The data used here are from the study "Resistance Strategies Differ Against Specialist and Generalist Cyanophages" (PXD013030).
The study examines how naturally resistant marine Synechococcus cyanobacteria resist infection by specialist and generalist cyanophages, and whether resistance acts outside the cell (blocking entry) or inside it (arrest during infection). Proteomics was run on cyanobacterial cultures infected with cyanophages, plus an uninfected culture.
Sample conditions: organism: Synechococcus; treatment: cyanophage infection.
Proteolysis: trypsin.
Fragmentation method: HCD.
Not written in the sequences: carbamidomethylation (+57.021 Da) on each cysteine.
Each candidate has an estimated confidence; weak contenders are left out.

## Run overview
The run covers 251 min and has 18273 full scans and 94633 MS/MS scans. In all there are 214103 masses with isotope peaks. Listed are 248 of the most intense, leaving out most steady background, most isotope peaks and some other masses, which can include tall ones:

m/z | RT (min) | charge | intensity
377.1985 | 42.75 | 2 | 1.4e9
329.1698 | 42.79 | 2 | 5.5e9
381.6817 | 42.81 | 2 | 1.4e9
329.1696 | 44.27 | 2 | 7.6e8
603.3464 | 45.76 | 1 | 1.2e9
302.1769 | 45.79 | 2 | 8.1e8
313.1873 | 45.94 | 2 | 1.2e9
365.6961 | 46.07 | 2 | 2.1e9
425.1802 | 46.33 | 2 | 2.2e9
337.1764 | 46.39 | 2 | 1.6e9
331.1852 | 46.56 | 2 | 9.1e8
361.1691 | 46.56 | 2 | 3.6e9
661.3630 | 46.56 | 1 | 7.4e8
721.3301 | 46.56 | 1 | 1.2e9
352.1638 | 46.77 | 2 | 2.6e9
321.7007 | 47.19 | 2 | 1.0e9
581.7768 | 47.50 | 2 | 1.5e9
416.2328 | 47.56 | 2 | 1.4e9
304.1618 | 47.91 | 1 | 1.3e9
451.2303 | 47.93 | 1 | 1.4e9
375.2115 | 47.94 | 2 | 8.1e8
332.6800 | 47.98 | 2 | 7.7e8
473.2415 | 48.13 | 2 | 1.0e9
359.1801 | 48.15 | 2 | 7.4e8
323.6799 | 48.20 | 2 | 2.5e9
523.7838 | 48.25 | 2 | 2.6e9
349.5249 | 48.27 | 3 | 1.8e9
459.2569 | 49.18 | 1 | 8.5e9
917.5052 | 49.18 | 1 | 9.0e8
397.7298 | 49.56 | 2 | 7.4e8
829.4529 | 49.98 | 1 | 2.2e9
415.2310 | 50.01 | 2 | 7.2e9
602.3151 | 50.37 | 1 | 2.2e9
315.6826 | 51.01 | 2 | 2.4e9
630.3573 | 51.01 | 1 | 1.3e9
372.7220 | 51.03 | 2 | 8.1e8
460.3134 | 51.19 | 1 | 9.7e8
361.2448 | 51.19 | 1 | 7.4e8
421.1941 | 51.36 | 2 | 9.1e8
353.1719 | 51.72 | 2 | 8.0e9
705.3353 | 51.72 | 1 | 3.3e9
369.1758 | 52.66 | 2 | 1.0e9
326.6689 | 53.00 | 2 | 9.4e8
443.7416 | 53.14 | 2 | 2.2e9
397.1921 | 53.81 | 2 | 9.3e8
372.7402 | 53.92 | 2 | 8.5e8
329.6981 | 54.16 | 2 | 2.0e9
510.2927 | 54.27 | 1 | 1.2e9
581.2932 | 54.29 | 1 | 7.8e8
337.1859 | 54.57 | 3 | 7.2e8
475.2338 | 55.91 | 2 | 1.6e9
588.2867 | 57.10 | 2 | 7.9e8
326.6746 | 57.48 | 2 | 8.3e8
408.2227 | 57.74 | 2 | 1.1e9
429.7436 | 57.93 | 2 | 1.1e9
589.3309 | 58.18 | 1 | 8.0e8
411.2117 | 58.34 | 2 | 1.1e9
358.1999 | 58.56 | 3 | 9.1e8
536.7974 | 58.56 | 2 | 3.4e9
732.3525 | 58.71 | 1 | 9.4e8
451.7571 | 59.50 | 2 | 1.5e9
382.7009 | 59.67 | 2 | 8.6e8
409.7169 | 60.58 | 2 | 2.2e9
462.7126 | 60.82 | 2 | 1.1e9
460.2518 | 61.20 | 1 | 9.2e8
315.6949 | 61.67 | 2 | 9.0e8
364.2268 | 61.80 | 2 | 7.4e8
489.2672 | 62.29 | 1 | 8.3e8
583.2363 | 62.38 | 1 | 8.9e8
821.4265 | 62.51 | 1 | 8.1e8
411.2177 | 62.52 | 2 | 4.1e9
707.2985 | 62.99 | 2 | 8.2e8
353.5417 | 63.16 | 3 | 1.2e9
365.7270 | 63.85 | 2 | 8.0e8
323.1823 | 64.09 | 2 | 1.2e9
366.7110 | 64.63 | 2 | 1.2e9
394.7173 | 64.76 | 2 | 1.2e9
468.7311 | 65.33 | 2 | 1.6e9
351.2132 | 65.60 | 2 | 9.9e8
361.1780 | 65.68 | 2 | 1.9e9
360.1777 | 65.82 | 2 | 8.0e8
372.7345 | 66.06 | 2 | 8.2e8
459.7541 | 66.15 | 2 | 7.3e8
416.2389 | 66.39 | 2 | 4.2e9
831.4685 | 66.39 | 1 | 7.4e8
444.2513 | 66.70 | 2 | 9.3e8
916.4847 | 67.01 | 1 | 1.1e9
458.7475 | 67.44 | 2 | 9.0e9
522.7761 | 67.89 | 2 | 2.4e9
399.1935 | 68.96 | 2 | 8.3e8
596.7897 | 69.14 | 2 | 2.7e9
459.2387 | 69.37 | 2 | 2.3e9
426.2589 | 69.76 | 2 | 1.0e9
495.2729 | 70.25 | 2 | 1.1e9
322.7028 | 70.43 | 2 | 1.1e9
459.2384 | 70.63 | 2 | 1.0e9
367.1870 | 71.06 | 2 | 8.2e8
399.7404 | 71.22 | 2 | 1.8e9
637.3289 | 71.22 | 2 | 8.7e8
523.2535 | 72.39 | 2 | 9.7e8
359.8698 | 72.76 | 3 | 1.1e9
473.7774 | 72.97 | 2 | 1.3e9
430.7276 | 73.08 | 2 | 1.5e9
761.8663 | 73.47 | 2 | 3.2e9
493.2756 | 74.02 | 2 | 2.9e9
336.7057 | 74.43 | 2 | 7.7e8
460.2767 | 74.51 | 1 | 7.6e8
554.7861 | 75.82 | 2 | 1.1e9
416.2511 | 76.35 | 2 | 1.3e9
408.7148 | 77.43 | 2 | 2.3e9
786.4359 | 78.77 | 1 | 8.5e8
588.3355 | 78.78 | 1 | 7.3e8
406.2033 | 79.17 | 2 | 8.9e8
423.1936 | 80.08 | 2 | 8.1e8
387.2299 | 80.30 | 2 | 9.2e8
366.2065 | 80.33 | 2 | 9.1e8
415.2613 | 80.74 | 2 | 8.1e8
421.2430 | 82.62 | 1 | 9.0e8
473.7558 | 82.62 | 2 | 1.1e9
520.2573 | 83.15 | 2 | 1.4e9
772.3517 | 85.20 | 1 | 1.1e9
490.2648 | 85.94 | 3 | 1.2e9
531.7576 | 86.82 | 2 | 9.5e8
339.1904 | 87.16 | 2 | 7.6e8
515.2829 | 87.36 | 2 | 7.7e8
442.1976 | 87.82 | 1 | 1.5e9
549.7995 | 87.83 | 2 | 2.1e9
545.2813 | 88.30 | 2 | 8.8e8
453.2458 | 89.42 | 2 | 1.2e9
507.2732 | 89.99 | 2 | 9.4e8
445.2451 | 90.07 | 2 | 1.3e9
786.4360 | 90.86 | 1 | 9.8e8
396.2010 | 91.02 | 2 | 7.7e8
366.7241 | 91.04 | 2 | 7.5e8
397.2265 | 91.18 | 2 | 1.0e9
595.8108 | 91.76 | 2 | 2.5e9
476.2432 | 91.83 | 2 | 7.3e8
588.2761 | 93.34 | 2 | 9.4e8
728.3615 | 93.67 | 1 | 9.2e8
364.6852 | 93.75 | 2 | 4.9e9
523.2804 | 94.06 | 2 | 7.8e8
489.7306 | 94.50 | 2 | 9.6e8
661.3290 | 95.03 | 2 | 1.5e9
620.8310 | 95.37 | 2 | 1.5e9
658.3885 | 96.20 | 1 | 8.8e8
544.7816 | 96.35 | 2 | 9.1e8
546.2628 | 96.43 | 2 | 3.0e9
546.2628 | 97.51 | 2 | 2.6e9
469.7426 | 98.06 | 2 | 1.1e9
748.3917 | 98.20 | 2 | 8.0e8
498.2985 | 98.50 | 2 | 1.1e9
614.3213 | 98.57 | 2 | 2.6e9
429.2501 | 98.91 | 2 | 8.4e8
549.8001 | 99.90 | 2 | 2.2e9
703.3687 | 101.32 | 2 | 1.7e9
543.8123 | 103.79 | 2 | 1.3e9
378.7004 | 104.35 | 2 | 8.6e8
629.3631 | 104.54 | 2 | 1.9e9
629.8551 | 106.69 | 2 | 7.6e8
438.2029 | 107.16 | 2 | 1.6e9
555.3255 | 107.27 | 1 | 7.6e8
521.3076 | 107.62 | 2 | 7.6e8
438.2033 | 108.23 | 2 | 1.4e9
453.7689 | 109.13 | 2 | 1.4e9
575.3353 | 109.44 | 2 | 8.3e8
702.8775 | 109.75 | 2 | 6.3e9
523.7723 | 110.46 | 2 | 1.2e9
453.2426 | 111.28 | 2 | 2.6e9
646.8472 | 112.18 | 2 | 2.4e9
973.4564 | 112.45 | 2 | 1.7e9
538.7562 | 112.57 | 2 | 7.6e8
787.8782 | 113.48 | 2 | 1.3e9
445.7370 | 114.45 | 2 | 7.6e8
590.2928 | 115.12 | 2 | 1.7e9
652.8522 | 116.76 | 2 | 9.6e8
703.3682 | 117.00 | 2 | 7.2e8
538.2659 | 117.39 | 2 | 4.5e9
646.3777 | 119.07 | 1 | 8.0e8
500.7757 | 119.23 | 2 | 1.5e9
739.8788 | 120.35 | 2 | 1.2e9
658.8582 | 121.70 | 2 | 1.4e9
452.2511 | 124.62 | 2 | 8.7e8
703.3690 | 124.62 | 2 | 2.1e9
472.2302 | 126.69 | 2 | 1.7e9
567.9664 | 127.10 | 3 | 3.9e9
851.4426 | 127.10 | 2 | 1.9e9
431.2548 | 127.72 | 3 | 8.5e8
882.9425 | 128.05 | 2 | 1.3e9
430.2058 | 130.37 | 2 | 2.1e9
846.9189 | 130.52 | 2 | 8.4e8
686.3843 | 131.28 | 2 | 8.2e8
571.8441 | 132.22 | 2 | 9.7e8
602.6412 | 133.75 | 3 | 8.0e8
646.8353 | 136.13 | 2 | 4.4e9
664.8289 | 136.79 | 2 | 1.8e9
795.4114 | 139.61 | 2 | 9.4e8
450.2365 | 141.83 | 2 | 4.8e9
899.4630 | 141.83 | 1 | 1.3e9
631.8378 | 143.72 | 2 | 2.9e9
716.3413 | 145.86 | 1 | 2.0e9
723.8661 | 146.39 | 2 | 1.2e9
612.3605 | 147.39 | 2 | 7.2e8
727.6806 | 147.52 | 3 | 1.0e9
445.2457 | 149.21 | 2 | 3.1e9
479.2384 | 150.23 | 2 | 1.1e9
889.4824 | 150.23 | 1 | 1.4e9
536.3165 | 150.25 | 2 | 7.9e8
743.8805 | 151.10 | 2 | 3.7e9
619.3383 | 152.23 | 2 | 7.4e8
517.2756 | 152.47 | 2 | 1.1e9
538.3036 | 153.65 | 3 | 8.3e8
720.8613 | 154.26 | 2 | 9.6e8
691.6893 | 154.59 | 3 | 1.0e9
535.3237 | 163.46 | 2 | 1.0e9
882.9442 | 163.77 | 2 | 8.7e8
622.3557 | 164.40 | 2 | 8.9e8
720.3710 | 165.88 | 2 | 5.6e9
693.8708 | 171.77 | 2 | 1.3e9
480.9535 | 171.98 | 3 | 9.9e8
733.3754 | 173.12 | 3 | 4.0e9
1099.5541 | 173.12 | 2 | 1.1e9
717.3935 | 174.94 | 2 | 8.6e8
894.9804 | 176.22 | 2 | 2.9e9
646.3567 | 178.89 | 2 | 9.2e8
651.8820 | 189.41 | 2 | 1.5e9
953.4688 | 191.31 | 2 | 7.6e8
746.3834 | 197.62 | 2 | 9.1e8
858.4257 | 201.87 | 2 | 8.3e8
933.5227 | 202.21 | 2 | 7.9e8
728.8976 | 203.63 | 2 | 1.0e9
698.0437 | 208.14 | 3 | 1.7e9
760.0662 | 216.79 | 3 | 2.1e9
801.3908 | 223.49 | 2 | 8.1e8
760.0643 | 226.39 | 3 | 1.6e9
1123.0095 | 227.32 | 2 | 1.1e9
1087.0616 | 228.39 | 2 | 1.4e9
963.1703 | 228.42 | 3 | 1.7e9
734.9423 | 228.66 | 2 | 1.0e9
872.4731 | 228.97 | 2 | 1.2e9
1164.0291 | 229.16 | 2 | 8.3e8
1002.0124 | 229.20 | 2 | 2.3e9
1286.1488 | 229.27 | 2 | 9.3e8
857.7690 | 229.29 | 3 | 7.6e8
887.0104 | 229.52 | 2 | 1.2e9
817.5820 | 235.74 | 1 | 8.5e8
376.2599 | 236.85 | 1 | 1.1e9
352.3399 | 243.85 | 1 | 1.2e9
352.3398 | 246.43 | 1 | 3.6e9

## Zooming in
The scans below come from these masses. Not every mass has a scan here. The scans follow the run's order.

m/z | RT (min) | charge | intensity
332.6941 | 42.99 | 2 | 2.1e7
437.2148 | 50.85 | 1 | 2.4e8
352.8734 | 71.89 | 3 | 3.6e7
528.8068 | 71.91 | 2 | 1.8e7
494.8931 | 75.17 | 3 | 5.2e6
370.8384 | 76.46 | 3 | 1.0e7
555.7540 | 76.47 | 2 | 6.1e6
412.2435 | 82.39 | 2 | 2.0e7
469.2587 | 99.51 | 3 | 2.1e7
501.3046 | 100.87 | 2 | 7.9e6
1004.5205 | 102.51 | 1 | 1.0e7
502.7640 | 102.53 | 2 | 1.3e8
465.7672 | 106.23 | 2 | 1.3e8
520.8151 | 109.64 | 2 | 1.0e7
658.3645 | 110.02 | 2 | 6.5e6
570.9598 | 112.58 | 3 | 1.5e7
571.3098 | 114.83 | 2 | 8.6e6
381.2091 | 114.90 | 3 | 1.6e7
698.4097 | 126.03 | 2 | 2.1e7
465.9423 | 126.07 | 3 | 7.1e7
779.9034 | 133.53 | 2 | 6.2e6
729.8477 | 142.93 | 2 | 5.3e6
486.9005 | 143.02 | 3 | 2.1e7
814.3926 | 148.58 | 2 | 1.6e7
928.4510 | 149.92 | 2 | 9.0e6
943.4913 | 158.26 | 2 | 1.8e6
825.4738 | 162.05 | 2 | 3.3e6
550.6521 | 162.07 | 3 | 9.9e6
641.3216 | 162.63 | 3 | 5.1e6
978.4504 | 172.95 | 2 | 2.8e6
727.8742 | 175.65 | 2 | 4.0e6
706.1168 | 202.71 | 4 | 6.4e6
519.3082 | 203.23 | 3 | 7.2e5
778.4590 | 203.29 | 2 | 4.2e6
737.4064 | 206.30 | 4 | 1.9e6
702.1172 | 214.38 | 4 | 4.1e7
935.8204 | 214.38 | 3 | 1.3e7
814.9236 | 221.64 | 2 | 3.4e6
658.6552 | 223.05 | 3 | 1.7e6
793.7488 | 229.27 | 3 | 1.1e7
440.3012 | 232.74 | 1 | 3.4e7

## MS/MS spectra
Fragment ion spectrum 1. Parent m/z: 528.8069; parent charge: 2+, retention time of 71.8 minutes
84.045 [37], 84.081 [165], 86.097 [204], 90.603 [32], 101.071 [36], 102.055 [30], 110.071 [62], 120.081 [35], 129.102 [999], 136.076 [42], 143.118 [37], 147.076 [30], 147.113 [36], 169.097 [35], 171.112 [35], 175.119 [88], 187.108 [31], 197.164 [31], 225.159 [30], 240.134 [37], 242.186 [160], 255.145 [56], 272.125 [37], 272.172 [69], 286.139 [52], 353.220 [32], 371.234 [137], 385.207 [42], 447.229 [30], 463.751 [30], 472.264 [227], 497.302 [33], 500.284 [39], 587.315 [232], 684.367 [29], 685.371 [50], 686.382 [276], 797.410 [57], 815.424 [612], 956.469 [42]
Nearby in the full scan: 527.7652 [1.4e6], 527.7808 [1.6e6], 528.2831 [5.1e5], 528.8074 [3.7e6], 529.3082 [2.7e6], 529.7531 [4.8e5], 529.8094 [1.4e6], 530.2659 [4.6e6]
Fragment annotation: {"immonium E-H2O": 84.045, "immonium K-NH3": 84.081, "immonium L/I": 86.097, "immonium E": 102.055, "internal VS-H2O": 169.097, "y1": 175.119, "internal VS": 187.108, "b2-NH3": 225.159, "b2": 242.186, "y2-NH3": 255.145, "y2": 272.172, "b3-H2O": 353.220, "y8-NH3 2+": 463.751, "y8 2+": 472.264, "y4": 500.284, "y5": 587.315, "y7-H2O": 797.410, "y7": 815.424}
Proposed sequence: LKEVSEVPR, probability 99%

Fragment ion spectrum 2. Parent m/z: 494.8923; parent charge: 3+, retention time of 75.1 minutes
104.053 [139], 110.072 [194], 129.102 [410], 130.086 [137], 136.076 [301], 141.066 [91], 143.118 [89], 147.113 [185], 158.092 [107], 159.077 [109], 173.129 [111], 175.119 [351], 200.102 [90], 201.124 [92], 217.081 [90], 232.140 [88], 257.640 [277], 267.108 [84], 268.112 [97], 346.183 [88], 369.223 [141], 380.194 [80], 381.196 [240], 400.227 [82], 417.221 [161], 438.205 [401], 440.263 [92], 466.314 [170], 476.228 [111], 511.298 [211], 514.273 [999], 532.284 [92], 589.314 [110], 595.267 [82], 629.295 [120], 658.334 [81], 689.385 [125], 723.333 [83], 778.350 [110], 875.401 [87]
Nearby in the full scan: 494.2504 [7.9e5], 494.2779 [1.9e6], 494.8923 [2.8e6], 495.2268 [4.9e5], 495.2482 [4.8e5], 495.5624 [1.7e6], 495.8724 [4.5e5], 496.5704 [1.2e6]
Fragment annotation: {"immonium M": 104.053, "immonium Y": 136.076, "y1-NH3": 158.092, "y1": 175.119, "y2": 232.140, "y5 2+": 257.640, "y3": 346.183, "y4": 417.221, "y5": 514.273, "b5": 595.267, "y6": 629.295, "b6": 723.333}
Proposed sequence: DKSTYQMDPANGR, probability 99%

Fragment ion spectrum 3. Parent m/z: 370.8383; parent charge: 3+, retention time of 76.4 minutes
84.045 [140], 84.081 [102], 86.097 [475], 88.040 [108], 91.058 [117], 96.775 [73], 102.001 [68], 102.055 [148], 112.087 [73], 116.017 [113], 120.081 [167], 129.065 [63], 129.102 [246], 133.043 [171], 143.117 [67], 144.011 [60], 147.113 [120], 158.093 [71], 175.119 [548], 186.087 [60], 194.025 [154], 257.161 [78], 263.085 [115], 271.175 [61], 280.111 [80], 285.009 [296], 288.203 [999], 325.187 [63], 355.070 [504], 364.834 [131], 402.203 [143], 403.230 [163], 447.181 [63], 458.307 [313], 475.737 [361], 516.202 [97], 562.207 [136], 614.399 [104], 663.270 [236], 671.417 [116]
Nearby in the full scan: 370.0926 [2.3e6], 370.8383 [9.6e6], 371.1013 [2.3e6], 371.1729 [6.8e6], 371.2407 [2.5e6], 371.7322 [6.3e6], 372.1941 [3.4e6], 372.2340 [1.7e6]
Fragment annotation: {"immonium E-H2O": 84.045, "immonium L/I": 86.097, "immonium D": 88.040, "immonium E": 102.055, "immonium R-NH3": 112.087, "immonium F": 120.081, "a1": 133.043, "y1-NH3": 158.093, "y1": 175.119, "y2-NH3": 271.175, "a2": 280.111, "y2": 288.203, "prec-H2O 3+": 364.834, "y6 2+": 402.203, "y3": 403.230, "b3-NH3": 447.181, "y7 2+": 475.737, "internal RDED": 516.202, "b4-NH3": 562.207}
Proposed sequence: CFRDEDLR, probability 99%

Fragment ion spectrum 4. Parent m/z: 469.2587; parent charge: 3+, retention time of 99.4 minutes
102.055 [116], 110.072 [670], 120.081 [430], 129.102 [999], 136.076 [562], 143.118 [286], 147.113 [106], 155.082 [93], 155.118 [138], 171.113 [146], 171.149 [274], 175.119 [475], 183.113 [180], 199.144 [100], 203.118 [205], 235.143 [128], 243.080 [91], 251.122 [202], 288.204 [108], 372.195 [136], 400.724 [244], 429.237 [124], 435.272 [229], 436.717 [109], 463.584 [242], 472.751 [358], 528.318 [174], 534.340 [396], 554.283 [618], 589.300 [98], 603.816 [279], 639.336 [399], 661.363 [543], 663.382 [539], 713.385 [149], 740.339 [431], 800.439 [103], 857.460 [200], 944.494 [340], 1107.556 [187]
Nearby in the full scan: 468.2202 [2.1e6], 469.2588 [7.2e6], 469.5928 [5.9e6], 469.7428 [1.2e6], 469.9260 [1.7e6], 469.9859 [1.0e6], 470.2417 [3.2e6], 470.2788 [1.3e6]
Fragment annotation: {"immonium E": 102.055, "immonium H": 110.072, "immonium F": 120.081, "immonium Y": 136.076, "internal AV-CO": 143.118, "internal AV": 171.113, "y1": 175.119, "b2-NH3": 183.113, "y2": 288.204, "b7 2+": 372.195, "y6 2+": 400.724, "y7 2+": 429.237, "y3": 435.272, "b8 2+": 436.717, "prec-NH3 3+": 463.584, "y8 2+": 472.751, "y4": 534.340, "y9 2+": 554.283, "b6-NH3": 589.300, "y10 2+": 603.816, "y11 2+": 639.336, "y5": 663.382, "y6": 800.439, "y7": 857.460, "y8": 944.494, "y9": 1107.556}
Proposed sequence: KAVYSGHEVFLR, probability 99%

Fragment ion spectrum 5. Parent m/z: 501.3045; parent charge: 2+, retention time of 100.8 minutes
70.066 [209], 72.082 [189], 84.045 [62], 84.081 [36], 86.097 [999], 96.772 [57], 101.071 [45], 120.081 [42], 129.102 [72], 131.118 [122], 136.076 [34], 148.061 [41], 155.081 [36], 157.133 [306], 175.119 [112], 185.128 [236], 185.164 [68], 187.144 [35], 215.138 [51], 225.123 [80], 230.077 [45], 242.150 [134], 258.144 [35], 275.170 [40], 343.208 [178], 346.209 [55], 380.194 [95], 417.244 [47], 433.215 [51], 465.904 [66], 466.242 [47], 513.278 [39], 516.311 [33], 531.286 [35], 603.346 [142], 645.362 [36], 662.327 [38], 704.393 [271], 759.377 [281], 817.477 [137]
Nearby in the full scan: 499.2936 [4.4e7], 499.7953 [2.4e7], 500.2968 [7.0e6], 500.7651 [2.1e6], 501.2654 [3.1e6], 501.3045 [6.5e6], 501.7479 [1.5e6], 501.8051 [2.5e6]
Fragment annotation: {"immonium V": 72.082, "immonium Q-NH3": 84.045, "immonium K-NH3": 84.081, "immonium L/I": 86.097, "immonium Q": 101.071, "y1-H2O": 129.102, "a2": 157.133, "b2": 185.128, "internal IT-CO": 187.144, "internal IT": 215.138, "internal VAA": 242.150, "y2-NH3": 258.144, "y2": 275.170, "y3": 346.209, "y4": 417.244, "y5": 516.311, "y6": 603.346, "y7": 704.393, "y8": 817.477}
Proposed sequence: ALITSVAAQK, probability 99%

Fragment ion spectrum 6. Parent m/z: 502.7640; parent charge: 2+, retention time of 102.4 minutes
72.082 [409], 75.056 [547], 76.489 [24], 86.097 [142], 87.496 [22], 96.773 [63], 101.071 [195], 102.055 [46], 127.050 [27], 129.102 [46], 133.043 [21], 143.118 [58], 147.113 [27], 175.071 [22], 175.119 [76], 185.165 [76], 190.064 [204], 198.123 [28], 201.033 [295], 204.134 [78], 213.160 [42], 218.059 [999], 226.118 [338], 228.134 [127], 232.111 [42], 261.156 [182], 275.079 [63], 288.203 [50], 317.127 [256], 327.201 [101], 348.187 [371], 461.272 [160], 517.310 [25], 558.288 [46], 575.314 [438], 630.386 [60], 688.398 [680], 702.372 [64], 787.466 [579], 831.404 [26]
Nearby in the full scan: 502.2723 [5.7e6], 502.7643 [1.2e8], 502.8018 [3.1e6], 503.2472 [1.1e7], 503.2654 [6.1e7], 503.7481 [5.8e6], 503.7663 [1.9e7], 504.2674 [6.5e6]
Fragment annotation: {"immonium V": 72.082, "immonium L/I": 86.097, "y1-H2O": 129.102, "immonium C(cam)": 133.043, "y1": 147.113, "internal VI-CO": 185.165, "a2": 190.064, "y2": 204.134, "internal VI": 213.160, "b2": 218.059, "internal IN": 228.134, "y3": 261.156, "b3": 317.127, "internal VIN": 327.201, "y4": 348.187, "y5": 461.272, "y6-NH3": 558.288, "y6": 575.314, "y7": 688.398, "y8": 787.466}
Proposed sequence: GCVINISGGK, probability 99%

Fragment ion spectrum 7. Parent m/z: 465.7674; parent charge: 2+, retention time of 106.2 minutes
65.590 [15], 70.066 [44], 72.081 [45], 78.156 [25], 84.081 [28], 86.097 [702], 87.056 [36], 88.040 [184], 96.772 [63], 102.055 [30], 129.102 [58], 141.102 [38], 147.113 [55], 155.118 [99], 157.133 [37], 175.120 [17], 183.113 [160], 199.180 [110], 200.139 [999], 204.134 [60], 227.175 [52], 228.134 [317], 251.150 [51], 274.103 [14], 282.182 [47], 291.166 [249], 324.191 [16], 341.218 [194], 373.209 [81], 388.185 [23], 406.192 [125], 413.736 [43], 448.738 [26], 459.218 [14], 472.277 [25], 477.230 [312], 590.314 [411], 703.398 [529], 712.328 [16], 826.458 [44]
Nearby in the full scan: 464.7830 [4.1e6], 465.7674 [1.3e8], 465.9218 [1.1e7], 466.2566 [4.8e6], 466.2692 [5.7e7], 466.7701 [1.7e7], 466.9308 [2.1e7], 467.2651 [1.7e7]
Fragment annotation: {"immonium K-NH3": 84.081, "immonium L/I": 86.097, "a1": 87.056, "immonium D": 88.040, "y1-H2O": 129.102, "y1": 147.113, "internal LL-CO": 199.180, "a2": 200.139, "y2": 204.134, "internal LL": 227.175, "b2": 228.134, "internal ADS": 274.103, "y3": 291.166, "b3-NH3": 324.191, "b3": 341.218, "y4-H2O": 388.185, "y4": 406.192, "y5-H2O": 459.218, "y5": 477.230, "y6": 590.314, "y7": 703.398}
Proposed sequence: NLLIADSGK, probability 99%

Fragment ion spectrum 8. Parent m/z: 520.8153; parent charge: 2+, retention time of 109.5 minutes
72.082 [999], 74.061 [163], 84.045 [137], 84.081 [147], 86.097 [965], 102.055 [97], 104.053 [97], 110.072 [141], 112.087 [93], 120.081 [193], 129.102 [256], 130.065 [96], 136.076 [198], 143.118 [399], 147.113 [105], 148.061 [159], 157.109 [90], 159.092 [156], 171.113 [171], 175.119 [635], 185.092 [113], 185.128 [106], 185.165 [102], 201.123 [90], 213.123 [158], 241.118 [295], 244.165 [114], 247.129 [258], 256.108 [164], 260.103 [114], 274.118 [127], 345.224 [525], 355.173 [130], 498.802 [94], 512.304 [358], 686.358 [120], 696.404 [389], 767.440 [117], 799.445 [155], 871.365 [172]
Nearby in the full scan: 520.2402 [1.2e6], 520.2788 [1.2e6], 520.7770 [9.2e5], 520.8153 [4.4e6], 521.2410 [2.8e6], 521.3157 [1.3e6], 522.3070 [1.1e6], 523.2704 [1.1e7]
Fragment annotation: {"immonium V": 72.082, "immonium T": 74.061, "immonium L/I": 86.097, "immonium R-NH3": 112.087, "internal AV-CO": 143.118, "y1-H2O": 157.109, "internal AV": 171.113, "y1": 175.119, "y3": 345.224, "prec-NH3 2+": 512.304, "b6": 696.404, "b7": 767.440}
Proposed sequence: RLTIPDAVR, probability 25%; or another sequence or form, probability 75%

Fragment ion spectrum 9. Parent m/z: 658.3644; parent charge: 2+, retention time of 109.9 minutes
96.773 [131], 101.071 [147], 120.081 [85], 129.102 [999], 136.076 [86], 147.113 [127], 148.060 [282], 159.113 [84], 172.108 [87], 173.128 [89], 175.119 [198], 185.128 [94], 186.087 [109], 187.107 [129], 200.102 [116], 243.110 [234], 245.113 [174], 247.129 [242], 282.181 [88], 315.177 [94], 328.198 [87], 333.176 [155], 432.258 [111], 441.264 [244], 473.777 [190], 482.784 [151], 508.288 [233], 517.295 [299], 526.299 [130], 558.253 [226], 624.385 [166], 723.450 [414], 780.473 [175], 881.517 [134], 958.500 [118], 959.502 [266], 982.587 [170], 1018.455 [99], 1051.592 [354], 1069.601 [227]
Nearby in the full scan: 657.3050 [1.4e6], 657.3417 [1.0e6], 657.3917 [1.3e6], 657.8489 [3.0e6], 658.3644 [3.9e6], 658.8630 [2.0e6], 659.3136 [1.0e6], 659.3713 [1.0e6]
Fragment annotation: {"y1": 148.060, "y2": 247.129, "b3": 315.177, "b9-H2O 2+": 432.258, "b9 2+": 441.264, "b10-H2O 2+": 482.784, "b11-H2O 2+": 526.299, "b6": 624.385, "b7": 723.450, "b8": 780.473, "b9": 881.517, "b11-H2O": 1051.592, "b11": 1069.601}
Proposed sequence: TGRPVLVGTTSVE, probability 99%

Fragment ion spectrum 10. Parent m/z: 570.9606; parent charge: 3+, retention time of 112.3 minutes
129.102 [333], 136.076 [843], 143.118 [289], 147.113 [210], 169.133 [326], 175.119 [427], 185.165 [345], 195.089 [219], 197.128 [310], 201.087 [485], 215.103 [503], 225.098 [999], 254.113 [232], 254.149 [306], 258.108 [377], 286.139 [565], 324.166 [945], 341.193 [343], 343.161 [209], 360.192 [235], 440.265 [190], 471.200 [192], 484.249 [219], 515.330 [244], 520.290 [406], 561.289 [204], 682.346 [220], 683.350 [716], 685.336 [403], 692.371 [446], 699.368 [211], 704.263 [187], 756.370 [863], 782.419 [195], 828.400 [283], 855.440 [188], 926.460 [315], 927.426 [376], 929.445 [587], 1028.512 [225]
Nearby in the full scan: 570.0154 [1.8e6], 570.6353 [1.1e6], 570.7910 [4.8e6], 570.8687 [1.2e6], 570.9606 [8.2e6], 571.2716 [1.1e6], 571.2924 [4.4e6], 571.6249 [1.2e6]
Fragment annotation: {"y1-H2O": 129.102, "immonium Y": 136.076, "y1": 147.113, "internal VP-CO": 169.133, "internal GH": 195.089, "internal VP": 197.128, "b2": 225.098, "internal EQ": 258.108, "b3": 324.166, "y3": 341.193, "internal PVY": 360.192, "y4": 440.265, "b5": 520.290, "b6": 683.350, "y6": 699.368, "b7": 782.419, "y7": 828.400, "y8": 929.445, "y9": 1028.512}
Proposed sequence: AH(ox)VPVYVTEQMVGHK, probability 75%; or another sequence or form, probability 25%

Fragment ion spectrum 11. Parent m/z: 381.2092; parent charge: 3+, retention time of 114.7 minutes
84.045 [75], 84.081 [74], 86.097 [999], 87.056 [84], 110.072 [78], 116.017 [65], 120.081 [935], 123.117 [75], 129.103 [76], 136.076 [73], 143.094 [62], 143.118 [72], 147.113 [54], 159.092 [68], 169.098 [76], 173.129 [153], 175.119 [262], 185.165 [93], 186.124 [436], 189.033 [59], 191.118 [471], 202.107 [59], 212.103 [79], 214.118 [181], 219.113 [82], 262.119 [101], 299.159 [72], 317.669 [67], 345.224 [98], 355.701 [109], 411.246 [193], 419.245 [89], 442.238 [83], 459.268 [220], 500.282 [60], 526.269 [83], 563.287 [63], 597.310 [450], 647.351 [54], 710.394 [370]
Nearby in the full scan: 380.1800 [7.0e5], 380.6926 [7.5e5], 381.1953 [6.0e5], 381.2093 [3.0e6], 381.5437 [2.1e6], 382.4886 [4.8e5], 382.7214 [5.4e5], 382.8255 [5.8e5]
Fragment annotation: {"immonium L/I": 86.097, "immonium N": 87.056, "immonium H": 110.072, "immonium F": 120.081, "y1": 175.119, "internal NV-CO": 186.124, "a2": 191.118, "internal NV": 214.118, "b2": 219.113, "internal FN": 262.119, "y5 2+": 299.159, "y6 2+": 355.701, "y3": 411.246, "y4": 526.269, "y5": 597.310, "y6": 710.394}
Proposed sequence: AFNVIADHVR, probability 99%

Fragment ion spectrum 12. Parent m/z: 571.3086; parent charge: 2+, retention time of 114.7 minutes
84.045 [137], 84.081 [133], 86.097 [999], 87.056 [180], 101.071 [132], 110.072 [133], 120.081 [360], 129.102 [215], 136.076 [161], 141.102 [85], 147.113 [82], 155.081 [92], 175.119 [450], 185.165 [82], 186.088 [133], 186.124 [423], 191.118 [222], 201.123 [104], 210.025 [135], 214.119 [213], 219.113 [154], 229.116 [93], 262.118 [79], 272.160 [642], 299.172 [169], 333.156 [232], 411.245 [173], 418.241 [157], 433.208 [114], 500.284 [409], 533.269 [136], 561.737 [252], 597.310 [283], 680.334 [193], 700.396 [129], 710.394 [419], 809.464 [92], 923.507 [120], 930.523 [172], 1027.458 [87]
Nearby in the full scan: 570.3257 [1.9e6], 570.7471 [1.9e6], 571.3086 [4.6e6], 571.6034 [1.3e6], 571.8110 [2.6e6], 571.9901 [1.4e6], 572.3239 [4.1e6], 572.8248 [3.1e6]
The same neutral mass as scan 11, at another charge and at about the same time. Shared peaks include scan 11's b2, y1, y3, y5 and y6.
Fragment annotation: {"immonium L/I": 86.097, "immonium N": 87.056, "immonium H": 110.072, "immonium F": 120.081, "y1": 175.119, "internal NV-CO": 186.124, "a2": 191.118, "internal NV": 214.119, "b2": 219.113, "internal FN": 262.118, "b3": 333.156, "y3": 411.245, "y5": 597.310, "y6": 710.394, "y7": 809.464, "y8": 923.507}
Proposed sequence: AFNVIADHVR, probability 99%

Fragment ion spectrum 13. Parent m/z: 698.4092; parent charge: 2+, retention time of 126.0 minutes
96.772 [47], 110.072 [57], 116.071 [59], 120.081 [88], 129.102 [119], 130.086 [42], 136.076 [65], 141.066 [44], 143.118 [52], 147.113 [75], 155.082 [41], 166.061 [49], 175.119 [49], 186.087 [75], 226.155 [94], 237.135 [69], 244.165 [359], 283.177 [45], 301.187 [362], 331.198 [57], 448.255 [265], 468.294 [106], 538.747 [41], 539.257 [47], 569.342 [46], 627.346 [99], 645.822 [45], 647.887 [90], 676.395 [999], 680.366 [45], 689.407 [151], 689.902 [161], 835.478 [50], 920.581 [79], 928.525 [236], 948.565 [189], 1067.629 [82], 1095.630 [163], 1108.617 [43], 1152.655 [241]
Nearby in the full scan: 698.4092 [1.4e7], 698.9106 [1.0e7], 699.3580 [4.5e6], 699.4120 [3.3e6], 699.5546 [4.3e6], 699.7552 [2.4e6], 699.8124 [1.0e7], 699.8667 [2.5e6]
Fragment annotation: {"immonium F": 120.081, "y1-H2O": 129.102, "y1-NH3": 130.086, "y1": 147.113, "internal PG": 155.082, "y2-H2O": 226.155, "y2": 244.165, "y3-H2O": 283.177, "y3": 301.187, "y4": 448.255, "b4": 468.294, "y13 2+": 647.887, "prec-H2O 2+": 689.407, "prec-NH3 2+": 689.902, "b9": 835.478, "y10": 928.525, "b10": 948.565, "a11": 1067.629, "b11": 1095.630, "b12": 1152.655}
Proposed sequence: TPLRPGGGVIFGPK, probability 98%

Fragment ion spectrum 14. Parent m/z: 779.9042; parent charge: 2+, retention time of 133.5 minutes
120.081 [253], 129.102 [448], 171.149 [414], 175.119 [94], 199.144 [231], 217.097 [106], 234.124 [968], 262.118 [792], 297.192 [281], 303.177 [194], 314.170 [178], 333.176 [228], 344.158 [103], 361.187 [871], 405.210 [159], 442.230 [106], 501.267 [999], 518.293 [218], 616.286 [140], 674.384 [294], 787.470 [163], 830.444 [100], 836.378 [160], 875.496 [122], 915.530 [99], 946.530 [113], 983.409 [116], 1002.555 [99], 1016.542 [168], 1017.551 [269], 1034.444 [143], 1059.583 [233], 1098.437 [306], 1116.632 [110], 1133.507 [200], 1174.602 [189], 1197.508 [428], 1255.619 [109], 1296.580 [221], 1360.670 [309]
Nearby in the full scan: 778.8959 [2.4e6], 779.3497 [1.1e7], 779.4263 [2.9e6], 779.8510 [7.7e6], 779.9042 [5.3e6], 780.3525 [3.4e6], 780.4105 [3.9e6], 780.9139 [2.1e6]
Fragment annotation: {"a2": 171.149, "b2": 199.144, "b3": 314.170, "y3": 405.210, "y4-NH3": 501.267, "y4": 518.293, "y6": 674.384, "y7": 787.470, "y8": 915.530, "y9": 1002.555, "y10": 1059.583, "y11": 1174.602, "y13": 1360.670}
Proposed sequence: VVDADGSQLGVITRE, probability 99%

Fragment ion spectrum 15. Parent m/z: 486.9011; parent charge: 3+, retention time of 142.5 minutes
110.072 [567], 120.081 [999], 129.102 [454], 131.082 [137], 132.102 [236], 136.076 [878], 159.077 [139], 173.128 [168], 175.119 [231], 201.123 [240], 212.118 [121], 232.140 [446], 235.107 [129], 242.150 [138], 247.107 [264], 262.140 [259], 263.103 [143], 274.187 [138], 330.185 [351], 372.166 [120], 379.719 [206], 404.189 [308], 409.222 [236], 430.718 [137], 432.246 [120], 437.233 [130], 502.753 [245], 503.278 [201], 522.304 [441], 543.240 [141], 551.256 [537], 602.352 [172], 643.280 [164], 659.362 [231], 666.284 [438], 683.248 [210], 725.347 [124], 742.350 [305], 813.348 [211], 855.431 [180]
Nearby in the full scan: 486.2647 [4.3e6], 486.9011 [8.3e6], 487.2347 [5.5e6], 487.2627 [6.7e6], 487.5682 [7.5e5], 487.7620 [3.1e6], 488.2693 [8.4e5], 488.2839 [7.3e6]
Fragment annotation: {"immonium H": 110.072, "immonium Y": 136.076, "y1": 175.119, "y5 2+": 330.185, "y6 2+": 379.719, "y3": 409.222, "y7 2+": 437.233, "y8 2+": 502.753, "y4": 522.304, "y5": 659.362, "b5-H2O": 683.248}
Proposed sequence: QYYMDVHIAYR, probability 99%

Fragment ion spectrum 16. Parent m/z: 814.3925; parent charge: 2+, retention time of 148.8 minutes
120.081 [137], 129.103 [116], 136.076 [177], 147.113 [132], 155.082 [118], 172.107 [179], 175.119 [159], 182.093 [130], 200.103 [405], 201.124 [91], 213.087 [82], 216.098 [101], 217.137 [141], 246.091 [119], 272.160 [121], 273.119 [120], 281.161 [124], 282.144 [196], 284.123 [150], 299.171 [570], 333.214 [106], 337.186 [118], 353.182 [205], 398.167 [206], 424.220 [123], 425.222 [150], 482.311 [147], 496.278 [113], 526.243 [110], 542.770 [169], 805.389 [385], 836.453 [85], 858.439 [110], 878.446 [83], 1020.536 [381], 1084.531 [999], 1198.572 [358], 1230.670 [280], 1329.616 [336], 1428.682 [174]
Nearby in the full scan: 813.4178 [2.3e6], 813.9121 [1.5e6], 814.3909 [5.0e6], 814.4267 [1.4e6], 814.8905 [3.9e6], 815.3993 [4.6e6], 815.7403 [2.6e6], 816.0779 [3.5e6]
Fragment annotation: {"immonium F": 120.081, "y1-H2O": 129.103, "immonium Y": 136.076, "y1": 147.113, "a2": 172.107, "b2-H2O": 182.093, "b2": 200.103, "internal NT": 216.098, "internal MN": 246.091, "b3-H2O": 281.161, "b3-NH3": 282.144, "b3": 299.171, "y3": 333.214, "y4": 496.278, "b5-H2O": 526.243, "y9 2+": 542.770, "prec-H2O 2+": 805.389, "y7": 858.439, "y9": 1084.531, "y10": 1198.572, "y11": 1329.616, "y12": 1428.682}
Proposed sequence: QAVMNPENTFYSVK, probability 99%

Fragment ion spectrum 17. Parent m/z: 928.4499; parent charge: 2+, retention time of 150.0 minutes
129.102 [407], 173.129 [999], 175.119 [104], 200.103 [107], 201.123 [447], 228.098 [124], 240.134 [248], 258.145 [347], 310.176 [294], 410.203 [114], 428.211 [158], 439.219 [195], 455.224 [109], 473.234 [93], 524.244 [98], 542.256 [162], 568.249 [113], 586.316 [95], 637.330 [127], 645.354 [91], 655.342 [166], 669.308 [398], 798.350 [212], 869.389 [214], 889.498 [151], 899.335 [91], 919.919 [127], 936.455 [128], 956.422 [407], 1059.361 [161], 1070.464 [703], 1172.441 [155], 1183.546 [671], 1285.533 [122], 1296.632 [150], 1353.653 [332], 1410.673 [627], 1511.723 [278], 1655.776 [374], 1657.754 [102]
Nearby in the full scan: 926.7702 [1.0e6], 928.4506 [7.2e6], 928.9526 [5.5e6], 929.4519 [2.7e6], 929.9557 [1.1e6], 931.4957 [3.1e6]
Fragment annotation: {"a2": 173.129, "b2": 201.123, "b3-H2O": 240.134, "b3": 258.145, "y2": 310.176, "b5-H2O": 428.211, "y3": 439.219, "b7-H2O": 542.256, "b8-H2O": 655.342, "y5": 669.308, "y6": 798.350, "y7": 869.389, "y8": 956.422, "y9": 1070.464, "y10": 1183.546, "y11": 1296.632, "y12": 1353.653, "y13": 1410.673, "y14": 1511.723, "y16": 1655.776}
Proposed sequence: SIGSTGGLLNSAETEEKY, probability 99%

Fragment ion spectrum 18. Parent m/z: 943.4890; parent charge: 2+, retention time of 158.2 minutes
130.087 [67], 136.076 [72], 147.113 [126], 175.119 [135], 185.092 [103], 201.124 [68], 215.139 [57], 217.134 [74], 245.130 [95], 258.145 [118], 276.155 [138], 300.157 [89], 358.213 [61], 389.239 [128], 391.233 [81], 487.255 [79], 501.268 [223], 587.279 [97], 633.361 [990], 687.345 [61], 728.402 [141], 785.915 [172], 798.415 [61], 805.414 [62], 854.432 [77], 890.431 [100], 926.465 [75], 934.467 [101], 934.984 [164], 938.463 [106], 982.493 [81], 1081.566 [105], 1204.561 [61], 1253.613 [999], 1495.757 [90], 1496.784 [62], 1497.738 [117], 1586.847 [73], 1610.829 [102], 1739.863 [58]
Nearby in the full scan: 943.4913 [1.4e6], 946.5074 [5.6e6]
Fragment annotation: {"y1-NH3": 130.087, "y1": 147.113, "b2": 201.124, "internal PF-CO": 217.134, "internal PF": 245.130, "y2-H2O": 258.145, "y2": 276.155, "internal PFL": 358.213, "y3": 389.239, "internal PFLE": 487.255, "b5": 587.279, "y5": 633.361, "y13 2+": 728.402, "y14 2+": 785.915, "y7": 805.414, "b8": 854.432, "b9": 982.493, "b10": 1081.566, "b12": 1253.613, "b14": 1497.738, "b15": 1610.829, "b16": 1739.863}
Proposed sequence: SLDDRPAVQVGDPFLEK, probability 99%

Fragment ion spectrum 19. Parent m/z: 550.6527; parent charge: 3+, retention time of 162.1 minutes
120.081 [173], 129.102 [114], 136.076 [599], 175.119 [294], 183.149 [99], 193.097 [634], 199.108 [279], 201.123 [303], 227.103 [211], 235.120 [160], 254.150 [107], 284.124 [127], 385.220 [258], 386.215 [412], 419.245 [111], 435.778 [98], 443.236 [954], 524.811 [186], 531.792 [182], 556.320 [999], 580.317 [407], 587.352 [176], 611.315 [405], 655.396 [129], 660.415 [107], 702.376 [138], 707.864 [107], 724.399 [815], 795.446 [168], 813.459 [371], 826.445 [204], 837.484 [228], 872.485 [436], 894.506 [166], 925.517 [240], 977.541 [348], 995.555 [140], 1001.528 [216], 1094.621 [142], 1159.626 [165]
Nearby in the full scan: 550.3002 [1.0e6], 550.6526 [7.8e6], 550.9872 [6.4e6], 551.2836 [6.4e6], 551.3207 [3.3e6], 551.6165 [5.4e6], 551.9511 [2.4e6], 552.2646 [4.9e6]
Fragment annotation: {"y1": 175.119, "internal PE-CO": 199.108, "internal TV": 201.123, "internal PE": 227.103, "b3": 385.220, "y4": 386.215, "b7 2+": 419.245, "y5": 443.236, "y6": 556.320, "b5": 611.315, "b6": 724.399, "y9-H2O": 795.446, "y9": 813.459, "b7": 837.484, "b8": 894.506, "b9-H2O": 977.541, "b9": 995.555, "b10": 1094.621}
Proposed sequence: RIDPELIGTVIGPGGR, probability 99%

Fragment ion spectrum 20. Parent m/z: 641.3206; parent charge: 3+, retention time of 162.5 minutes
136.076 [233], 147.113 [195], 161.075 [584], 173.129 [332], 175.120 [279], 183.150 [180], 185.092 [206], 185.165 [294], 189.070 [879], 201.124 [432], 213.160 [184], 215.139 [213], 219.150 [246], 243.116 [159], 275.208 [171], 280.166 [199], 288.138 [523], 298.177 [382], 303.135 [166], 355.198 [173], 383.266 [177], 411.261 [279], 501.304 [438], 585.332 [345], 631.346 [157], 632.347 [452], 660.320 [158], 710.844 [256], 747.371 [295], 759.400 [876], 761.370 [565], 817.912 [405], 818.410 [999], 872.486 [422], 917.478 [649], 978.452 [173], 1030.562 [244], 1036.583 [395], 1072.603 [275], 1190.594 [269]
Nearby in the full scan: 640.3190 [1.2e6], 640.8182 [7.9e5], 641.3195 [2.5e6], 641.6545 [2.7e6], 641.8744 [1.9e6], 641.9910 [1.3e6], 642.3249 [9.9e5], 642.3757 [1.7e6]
Fragment annotation: {"y1": 147.113, "a2": 161.075, "internal VL-CO": 185.165, "b2": 189.070, "internal VL": 213.160, "internal LT": 215.139, "y2": 275.208, "b3": 288.138, "internal PEK": 355.198, "y4": 501.304, "y5": 632.347, "y11 2+": 660.320, "y12 2+": 710.844, "y6": 747.371, "y13 2+": 761.370, "y14 2+": 817.912, "y7": 818.410, "y8": 917.478, "y9": 1030.562, "y10": 1190.594}
Proposed sequence: GMVLTTECIVADMPEKK, probability 99%

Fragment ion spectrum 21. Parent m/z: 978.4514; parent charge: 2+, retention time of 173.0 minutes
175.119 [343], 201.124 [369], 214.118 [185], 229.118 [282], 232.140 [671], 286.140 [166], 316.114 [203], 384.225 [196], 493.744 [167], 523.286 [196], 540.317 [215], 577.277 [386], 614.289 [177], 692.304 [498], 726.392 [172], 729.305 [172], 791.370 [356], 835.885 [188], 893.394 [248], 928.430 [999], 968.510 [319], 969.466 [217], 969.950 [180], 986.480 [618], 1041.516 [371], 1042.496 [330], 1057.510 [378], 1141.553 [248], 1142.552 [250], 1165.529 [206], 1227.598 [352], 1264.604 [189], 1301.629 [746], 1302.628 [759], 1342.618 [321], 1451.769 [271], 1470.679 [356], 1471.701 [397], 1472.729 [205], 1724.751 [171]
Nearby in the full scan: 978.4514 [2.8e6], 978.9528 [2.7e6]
Fragment annotation: {"y1": 175.119, "y2": 232.140, "b3": 286.140, "internal DEA": 316.114, "y5": 577.277, "y6": 692.304, "b8": 729.305, "y7": 791.370, "y15 2+": 835.885, "y16 2+": 893.394, "y8": 928.430, "y9": 1041.516, "b11": 1165.529, "y10": 1227.598, "b12": 1264.604, "y11": 1342.618, "y13": 1470.679, "b16": 1724.751}
Proposed sequence: AVDEAGADWIHVDVMDGR, probability 99%

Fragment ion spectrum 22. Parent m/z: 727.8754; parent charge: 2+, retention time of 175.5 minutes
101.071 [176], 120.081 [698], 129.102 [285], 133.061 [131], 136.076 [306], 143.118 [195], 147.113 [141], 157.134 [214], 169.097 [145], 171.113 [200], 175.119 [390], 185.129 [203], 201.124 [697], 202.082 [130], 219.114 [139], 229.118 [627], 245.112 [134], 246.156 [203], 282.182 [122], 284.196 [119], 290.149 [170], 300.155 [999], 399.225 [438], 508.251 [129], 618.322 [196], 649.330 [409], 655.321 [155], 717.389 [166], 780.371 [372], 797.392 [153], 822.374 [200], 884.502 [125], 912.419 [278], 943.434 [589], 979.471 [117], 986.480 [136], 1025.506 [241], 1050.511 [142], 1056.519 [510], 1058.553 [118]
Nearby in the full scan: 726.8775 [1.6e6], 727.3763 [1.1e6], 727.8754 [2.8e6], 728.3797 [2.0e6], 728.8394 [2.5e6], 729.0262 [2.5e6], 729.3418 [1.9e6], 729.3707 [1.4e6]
Fragment annotation: {"y1-H2O": 129.102, "immonium Y": 136.076, "internal AV-CO": 143.118, "y1": 147.113, "internal IA-CO": 157.134, "internal AV": 171.113, "internal IA": 185.129, "a2": 201.124, "b2": 229.118, "internal IAV": 284.196, "b3": 300.155, "b4": 399.225, "y7": 649.330, "y8": 780.371, "y9": 943.434, "y10": 1056.519}
Proposed sequence: DIAVLYMGGGPYAK, probability 99%

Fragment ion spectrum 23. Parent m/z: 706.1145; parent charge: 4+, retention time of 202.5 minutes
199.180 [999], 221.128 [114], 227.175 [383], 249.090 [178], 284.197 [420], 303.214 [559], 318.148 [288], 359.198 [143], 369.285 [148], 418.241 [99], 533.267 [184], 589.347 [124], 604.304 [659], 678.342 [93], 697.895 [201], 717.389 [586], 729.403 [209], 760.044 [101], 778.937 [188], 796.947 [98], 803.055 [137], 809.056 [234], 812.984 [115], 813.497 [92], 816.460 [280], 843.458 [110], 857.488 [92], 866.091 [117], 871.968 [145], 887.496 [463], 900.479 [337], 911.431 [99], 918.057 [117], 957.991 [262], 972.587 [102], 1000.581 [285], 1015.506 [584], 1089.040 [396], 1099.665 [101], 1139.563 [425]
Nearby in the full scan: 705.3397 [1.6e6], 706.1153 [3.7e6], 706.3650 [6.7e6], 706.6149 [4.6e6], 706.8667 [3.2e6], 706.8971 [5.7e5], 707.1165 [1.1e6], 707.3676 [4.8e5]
Fragment annotation: none
Proposed sequence: no confident match

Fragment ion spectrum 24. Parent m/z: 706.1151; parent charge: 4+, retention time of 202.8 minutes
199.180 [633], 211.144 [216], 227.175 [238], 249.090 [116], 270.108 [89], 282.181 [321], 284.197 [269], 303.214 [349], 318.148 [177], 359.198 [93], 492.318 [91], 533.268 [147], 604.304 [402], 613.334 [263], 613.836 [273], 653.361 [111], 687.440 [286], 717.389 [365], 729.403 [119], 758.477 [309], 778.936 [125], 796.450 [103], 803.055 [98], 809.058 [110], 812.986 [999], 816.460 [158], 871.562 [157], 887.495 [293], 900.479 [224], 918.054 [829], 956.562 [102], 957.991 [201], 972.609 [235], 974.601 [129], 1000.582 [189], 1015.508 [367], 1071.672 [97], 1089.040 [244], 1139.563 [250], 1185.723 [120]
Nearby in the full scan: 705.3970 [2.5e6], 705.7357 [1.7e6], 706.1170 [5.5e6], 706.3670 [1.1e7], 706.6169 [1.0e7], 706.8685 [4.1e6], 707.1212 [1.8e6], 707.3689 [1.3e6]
Fragment annotation: none
Proposed sequence: unidentified

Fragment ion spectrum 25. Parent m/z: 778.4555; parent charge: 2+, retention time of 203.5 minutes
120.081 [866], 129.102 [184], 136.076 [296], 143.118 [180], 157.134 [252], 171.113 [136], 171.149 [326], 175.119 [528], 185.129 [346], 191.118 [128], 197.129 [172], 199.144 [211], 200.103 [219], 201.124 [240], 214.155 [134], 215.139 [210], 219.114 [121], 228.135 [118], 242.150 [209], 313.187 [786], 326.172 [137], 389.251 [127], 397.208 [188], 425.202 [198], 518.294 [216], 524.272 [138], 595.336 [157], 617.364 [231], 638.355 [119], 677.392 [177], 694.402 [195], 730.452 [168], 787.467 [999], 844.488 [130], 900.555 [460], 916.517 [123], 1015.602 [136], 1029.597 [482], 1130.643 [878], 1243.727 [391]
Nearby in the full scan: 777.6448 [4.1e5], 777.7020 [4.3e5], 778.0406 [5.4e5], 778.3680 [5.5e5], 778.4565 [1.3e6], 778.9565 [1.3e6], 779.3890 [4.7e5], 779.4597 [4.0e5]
Fragment annotation: {"internal LG-CO": 143.118, "a2": 157.134, "internal LG": 171.113, "y1": 175.119, "b2": 185.129, "internal LT-H2O": 197.129, "internal AQ": 200.103, "internal QL-CO": 214.155, "internal LT": 215.139, "internal QL": 242.150, "b3": 313.187, "y3": 389.251, "y4": 518.294, "y5": 617.364, "b6-H2O": 638.355, "y12-H2O 2+": 677.392, "y6": 730.452, "y7": 787.467, "y8": 900.555, "y9": 1029.597, "y10": 1130.643, "y11": 1243.727}
Proposed sequence: IAQLTELGLVELTR, probability 99%

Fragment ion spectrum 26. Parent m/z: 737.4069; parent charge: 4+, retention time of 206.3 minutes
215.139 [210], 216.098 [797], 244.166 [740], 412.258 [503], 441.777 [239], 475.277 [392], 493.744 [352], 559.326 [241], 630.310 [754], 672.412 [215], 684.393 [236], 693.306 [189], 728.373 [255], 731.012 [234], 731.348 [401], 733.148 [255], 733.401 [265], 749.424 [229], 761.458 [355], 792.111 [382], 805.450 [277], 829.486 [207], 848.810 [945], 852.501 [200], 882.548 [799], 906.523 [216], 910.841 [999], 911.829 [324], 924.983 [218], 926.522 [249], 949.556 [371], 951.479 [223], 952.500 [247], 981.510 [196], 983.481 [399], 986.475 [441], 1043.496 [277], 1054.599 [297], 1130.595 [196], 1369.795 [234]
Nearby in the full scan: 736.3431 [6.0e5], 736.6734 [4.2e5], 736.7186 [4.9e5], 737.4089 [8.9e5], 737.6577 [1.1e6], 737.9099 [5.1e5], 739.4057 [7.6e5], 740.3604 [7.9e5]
Fragment annotation: {"b2": 216.098, "y2": 244.166, "y4": 412.258, "y8 2+": 441.777, "y5": 559.326, "y6": 672.412, "y13 2+": 684.393, "y22 3+": 792.111, "y15 2+": 805.450, "y24 3+": 848.810, "y8": 882.548, "y25 3+": 910.841, "y17 2+": 926.522, "y10": 1054.599}
Proposed sequence: TNWGIGHSIKEILEGQKGDPLLFPAPK via the M+1 peak, probability 90%

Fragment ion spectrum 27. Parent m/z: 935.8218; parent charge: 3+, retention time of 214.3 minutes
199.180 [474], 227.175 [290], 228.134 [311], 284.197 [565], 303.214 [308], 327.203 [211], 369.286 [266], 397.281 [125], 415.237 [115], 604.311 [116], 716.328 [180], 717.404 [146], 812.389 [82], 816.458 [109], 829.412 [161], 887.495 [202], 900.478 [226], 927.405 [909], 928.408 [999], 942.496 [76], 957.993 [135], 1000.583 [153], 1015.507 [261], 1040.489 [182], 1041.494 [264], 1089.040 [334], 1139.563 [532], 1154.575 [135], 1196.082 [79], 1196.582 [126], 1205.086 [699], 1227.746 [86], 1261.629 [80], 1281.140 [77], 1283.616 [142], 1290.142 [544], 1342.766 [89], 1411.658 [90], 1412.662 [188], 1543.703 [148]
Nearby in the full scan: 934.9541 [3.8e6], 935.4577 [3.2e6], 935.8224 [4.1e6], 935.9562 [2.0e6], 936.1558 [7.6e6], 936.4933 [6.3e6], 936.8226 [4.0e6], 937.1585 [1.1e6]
Fragment annotation: none
Proposed sequence: unknown

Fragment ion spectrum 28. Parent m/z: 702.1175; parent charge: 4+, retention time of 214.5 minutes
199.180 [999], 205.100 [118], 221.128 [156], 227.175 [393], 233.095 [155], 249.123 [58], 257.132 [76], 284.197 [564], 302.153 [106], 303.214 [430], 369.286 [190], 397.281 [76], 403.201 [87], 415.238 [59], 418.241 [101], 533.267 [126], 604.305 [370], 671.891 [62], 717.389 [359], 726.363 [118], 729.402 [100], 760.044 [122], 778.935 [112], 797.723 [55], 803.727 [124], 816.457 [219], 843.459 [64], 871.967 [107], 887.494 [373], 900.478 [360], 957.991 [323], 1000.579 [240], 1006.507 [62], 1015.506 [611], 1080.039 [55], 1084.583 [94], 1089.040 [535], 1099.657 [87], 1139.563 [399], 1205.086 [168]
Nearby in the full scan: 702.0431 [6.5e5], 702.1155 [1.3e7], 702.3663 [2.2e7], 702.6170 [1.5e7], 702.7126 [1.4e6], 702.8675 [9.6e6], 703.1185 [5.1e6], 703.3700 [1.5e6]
Fragment annotation: none
Proposed sequence: not identified

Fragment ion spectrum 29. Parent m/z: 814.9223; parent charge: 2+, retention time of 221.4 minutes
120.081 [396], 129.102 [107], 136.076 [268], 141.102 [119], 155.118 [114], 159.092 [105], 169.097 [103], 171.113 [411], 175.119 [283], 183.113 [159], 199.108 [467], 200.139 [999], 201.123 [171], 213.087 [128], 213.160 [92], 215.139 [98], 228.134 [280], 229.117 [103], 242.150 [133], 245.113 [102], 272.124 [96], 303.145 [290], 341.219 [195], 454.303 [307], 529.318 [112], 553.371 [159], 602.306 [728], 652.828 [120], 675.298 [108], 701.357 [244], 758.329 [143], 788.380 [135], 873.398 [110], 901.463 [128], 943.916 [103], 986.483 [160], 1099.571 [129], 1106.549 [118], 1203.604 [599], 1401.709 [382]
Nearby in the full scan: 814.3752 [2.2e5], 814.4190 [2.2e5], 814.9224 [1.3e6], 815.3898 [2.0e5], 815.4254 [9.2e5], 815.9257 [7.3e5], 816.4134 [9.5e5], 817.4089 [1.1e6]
Fragment annotation: {"immonium F": 120.081, "internal PT-CO": 171.113, "internal PT": 199.108, "a2": 200.139, "internal PD": 213.087, "internal VI": 213.160, "b2": 228.134, "y2": 303.145, "y4": 529.318, "y10 2+": 602.306, "y11 2+": 652.828, "internal PDESFV": 675.298, "y12 2+": 701.357, "y9": 1106.549, "y10": 1203.604, "y12": 1401.709}
Proposed sequence: NIPTPDESFVIIHF, probability 90%

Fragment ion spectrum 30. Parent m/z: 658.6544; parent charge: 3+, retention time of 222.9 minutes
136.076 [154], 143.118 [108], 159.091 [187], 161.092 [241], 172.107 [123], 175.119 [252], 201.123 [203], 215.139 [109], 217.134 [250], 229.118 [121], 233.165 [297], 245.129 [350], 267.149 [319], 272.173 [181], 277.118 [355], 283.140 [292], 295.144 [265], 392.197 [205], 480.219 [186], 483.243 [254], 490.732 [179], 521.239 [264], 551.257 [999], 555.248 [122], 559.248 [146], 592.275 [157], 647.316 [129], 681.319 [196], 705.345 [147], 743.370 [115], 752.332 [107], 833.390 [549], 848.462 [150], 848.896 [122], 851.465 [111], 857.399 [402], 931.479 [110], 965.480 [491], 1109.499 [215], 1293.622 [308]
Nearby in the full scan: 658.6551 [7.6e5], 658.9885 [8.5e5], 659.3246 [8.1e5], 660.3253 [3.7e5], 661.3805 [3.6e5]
Fragment annotation: {"y2": 161.092, "internal PGQ": 283.140, "internal PFF": 392.197, "b4": 480.219, "b9 2+": 490.732, "internal PFFE": 521.239, "b5": 551.257, "b10 2+": 555.248, "internal PGQFE": 559.248, "internal PFFEA": 592.275, "b12 2+": 647.316, "y6": 681.319, "b8": 833.390, "b10": 1109.499, "b12": 1293.622}
Proposed sequence: HNEVAPGQFEIAPFFEAA, probability 90%

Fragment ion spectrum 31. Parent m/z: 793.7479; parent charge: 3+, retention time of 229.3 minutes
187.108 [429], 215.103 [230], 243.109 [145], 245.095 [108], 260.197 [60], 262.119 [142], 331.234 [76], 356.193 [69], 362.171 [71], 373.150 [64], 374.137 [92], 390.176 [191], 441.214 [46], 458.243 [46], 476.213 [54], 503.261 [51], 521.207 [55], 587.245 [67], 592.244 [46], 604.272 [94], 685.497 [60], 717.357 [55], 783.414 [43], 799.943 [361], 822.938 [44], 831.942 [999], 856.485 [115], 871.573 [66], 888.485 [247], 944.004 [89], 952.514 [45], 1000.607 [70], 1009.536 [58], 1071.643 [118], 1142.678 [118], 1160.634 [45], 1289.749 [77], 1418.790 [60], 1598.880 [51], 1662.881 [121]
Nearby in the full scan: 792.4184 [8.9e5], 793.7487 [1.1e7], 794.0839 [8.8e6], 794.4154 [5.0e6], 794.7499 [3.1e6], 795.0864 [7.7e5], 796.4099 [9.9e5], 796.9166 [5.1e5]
Fragment annotation: {"a2": 187.108, "b2": 215.103, "internal NQ": 243.109, "internal PM(ox)": 245.095, "y2": 260.197, "internal FN": 262.119, "y3": 331.234, "internal NQL": 356.193, "b3": 362.171, "internal PM(ox)E": 374.137, "internal FNQ": 390.176, "b4": 476.213, "internal FNQL": 503.261, "internal PM(ox)EF": 521.207, "b5-NH3": 587.245, "internal PM(ox)EFA": 592.244, "b5": 604.272, "y6": 685.497, "b6": 717.357, "y14 2+": 783.414, "y15-CH4SO 2+": 799.943, "y15-H2O 2+": 822.938, "y15 2+": 831.942, "y16-CH4SO 2+": 856.485, "y16 2+": 888.485, "y17-NH3 2+": 944.004, "y17 2+": 952.514, "y9": 1000.607, "y18 2+": 1009.536, "y10": 1071.643, "y11": 1142.678, "y12": 1289.749, "y13": 1418.790, "y15-CH4SO": 1598.880, "y15": 1662.881}
Proposed sequence: DVFNQLPM(ox)EFAAEADKLLALK, probability 99%

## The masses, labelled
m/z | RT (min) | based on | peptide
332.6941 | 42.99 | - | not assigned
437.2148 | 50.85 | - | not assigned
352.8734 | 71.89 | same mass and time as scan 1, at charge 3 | LKEVSEVPR
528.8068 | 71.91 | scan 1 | LKEVSEVPR
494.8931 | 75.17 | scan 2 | DKSTYQMDPANGR
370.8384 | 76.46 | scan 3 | CFRDEDLR
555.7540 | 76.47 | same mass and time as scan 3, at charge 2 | CFRDEDLR
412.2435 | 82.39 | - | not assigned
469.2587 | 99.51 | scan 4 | KAVYSGHEVFLR
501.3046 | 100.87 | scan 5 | ALITSVAAQK
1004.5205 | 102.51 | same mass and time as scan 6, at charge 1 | GCVINISGGK
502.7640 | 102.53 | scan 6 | GCVINISGGK
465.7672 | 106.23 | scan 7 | NLLIADSGK
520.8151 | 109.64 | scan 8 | RLTIPDAVR (only a guess)
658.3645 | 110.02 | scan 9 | TGRPVLVGTTSVE
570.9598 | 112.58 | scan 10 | AH(ox)VPVYVTEQMVGHK (uncertain)
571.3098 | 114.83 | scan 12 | AFNVIADHVR
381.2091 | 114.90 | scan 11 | AFNVIADHVR
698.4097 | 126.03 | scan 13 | TPLRPGGGVIFGPK
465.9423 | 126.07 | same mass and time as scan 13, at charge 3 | TPLRPGGGVIFGPK
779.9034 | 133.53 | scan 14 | VVDADGSQLGVITRE
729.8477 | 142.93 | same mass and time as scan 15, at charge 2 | QYYMDVHIAYR
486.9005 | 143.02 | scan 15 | QYYMDVHIAYR
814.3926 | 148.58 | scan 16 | QAVMNPENTFYSVK
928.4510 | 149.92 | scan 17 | SIGSTGGLLNSAETEEKY
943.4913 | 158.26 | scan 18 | SLDDRPAVQVGDPFLEK
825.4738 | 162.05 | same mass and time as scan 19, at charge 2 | RIDPELIGTVIGPGGR
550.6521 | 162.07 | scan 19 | RIDPELIGTVIGPGGR
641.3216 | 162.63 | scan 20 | GMVLTTECIVADMPEKK
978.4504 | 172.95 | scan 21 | AVDEAGADWIHVDVMDGR
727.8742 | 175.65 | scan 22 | DIAVLYMGGGPYAK
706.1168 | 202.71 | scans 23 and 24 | not assigned
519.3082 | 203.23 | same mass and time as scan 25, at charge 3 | IAQLTELGLVELTR
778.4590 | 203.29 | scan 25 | IAQLTELGLVELTR
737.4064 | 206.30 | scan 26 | TNWGIGHSIKEILEGQKGDPLLFPAPK via the M+1 peak
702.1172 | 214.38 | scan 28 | not assigned
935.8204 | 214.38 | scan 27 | not assigned
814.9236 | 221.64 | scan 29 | NIPTPDESFVIIHF
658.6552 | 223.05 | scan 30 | HNEVAPGQFEIAPFFEAA
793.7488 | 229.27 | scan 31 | DVFNQLPM(ox)EFAAEADKLLALK
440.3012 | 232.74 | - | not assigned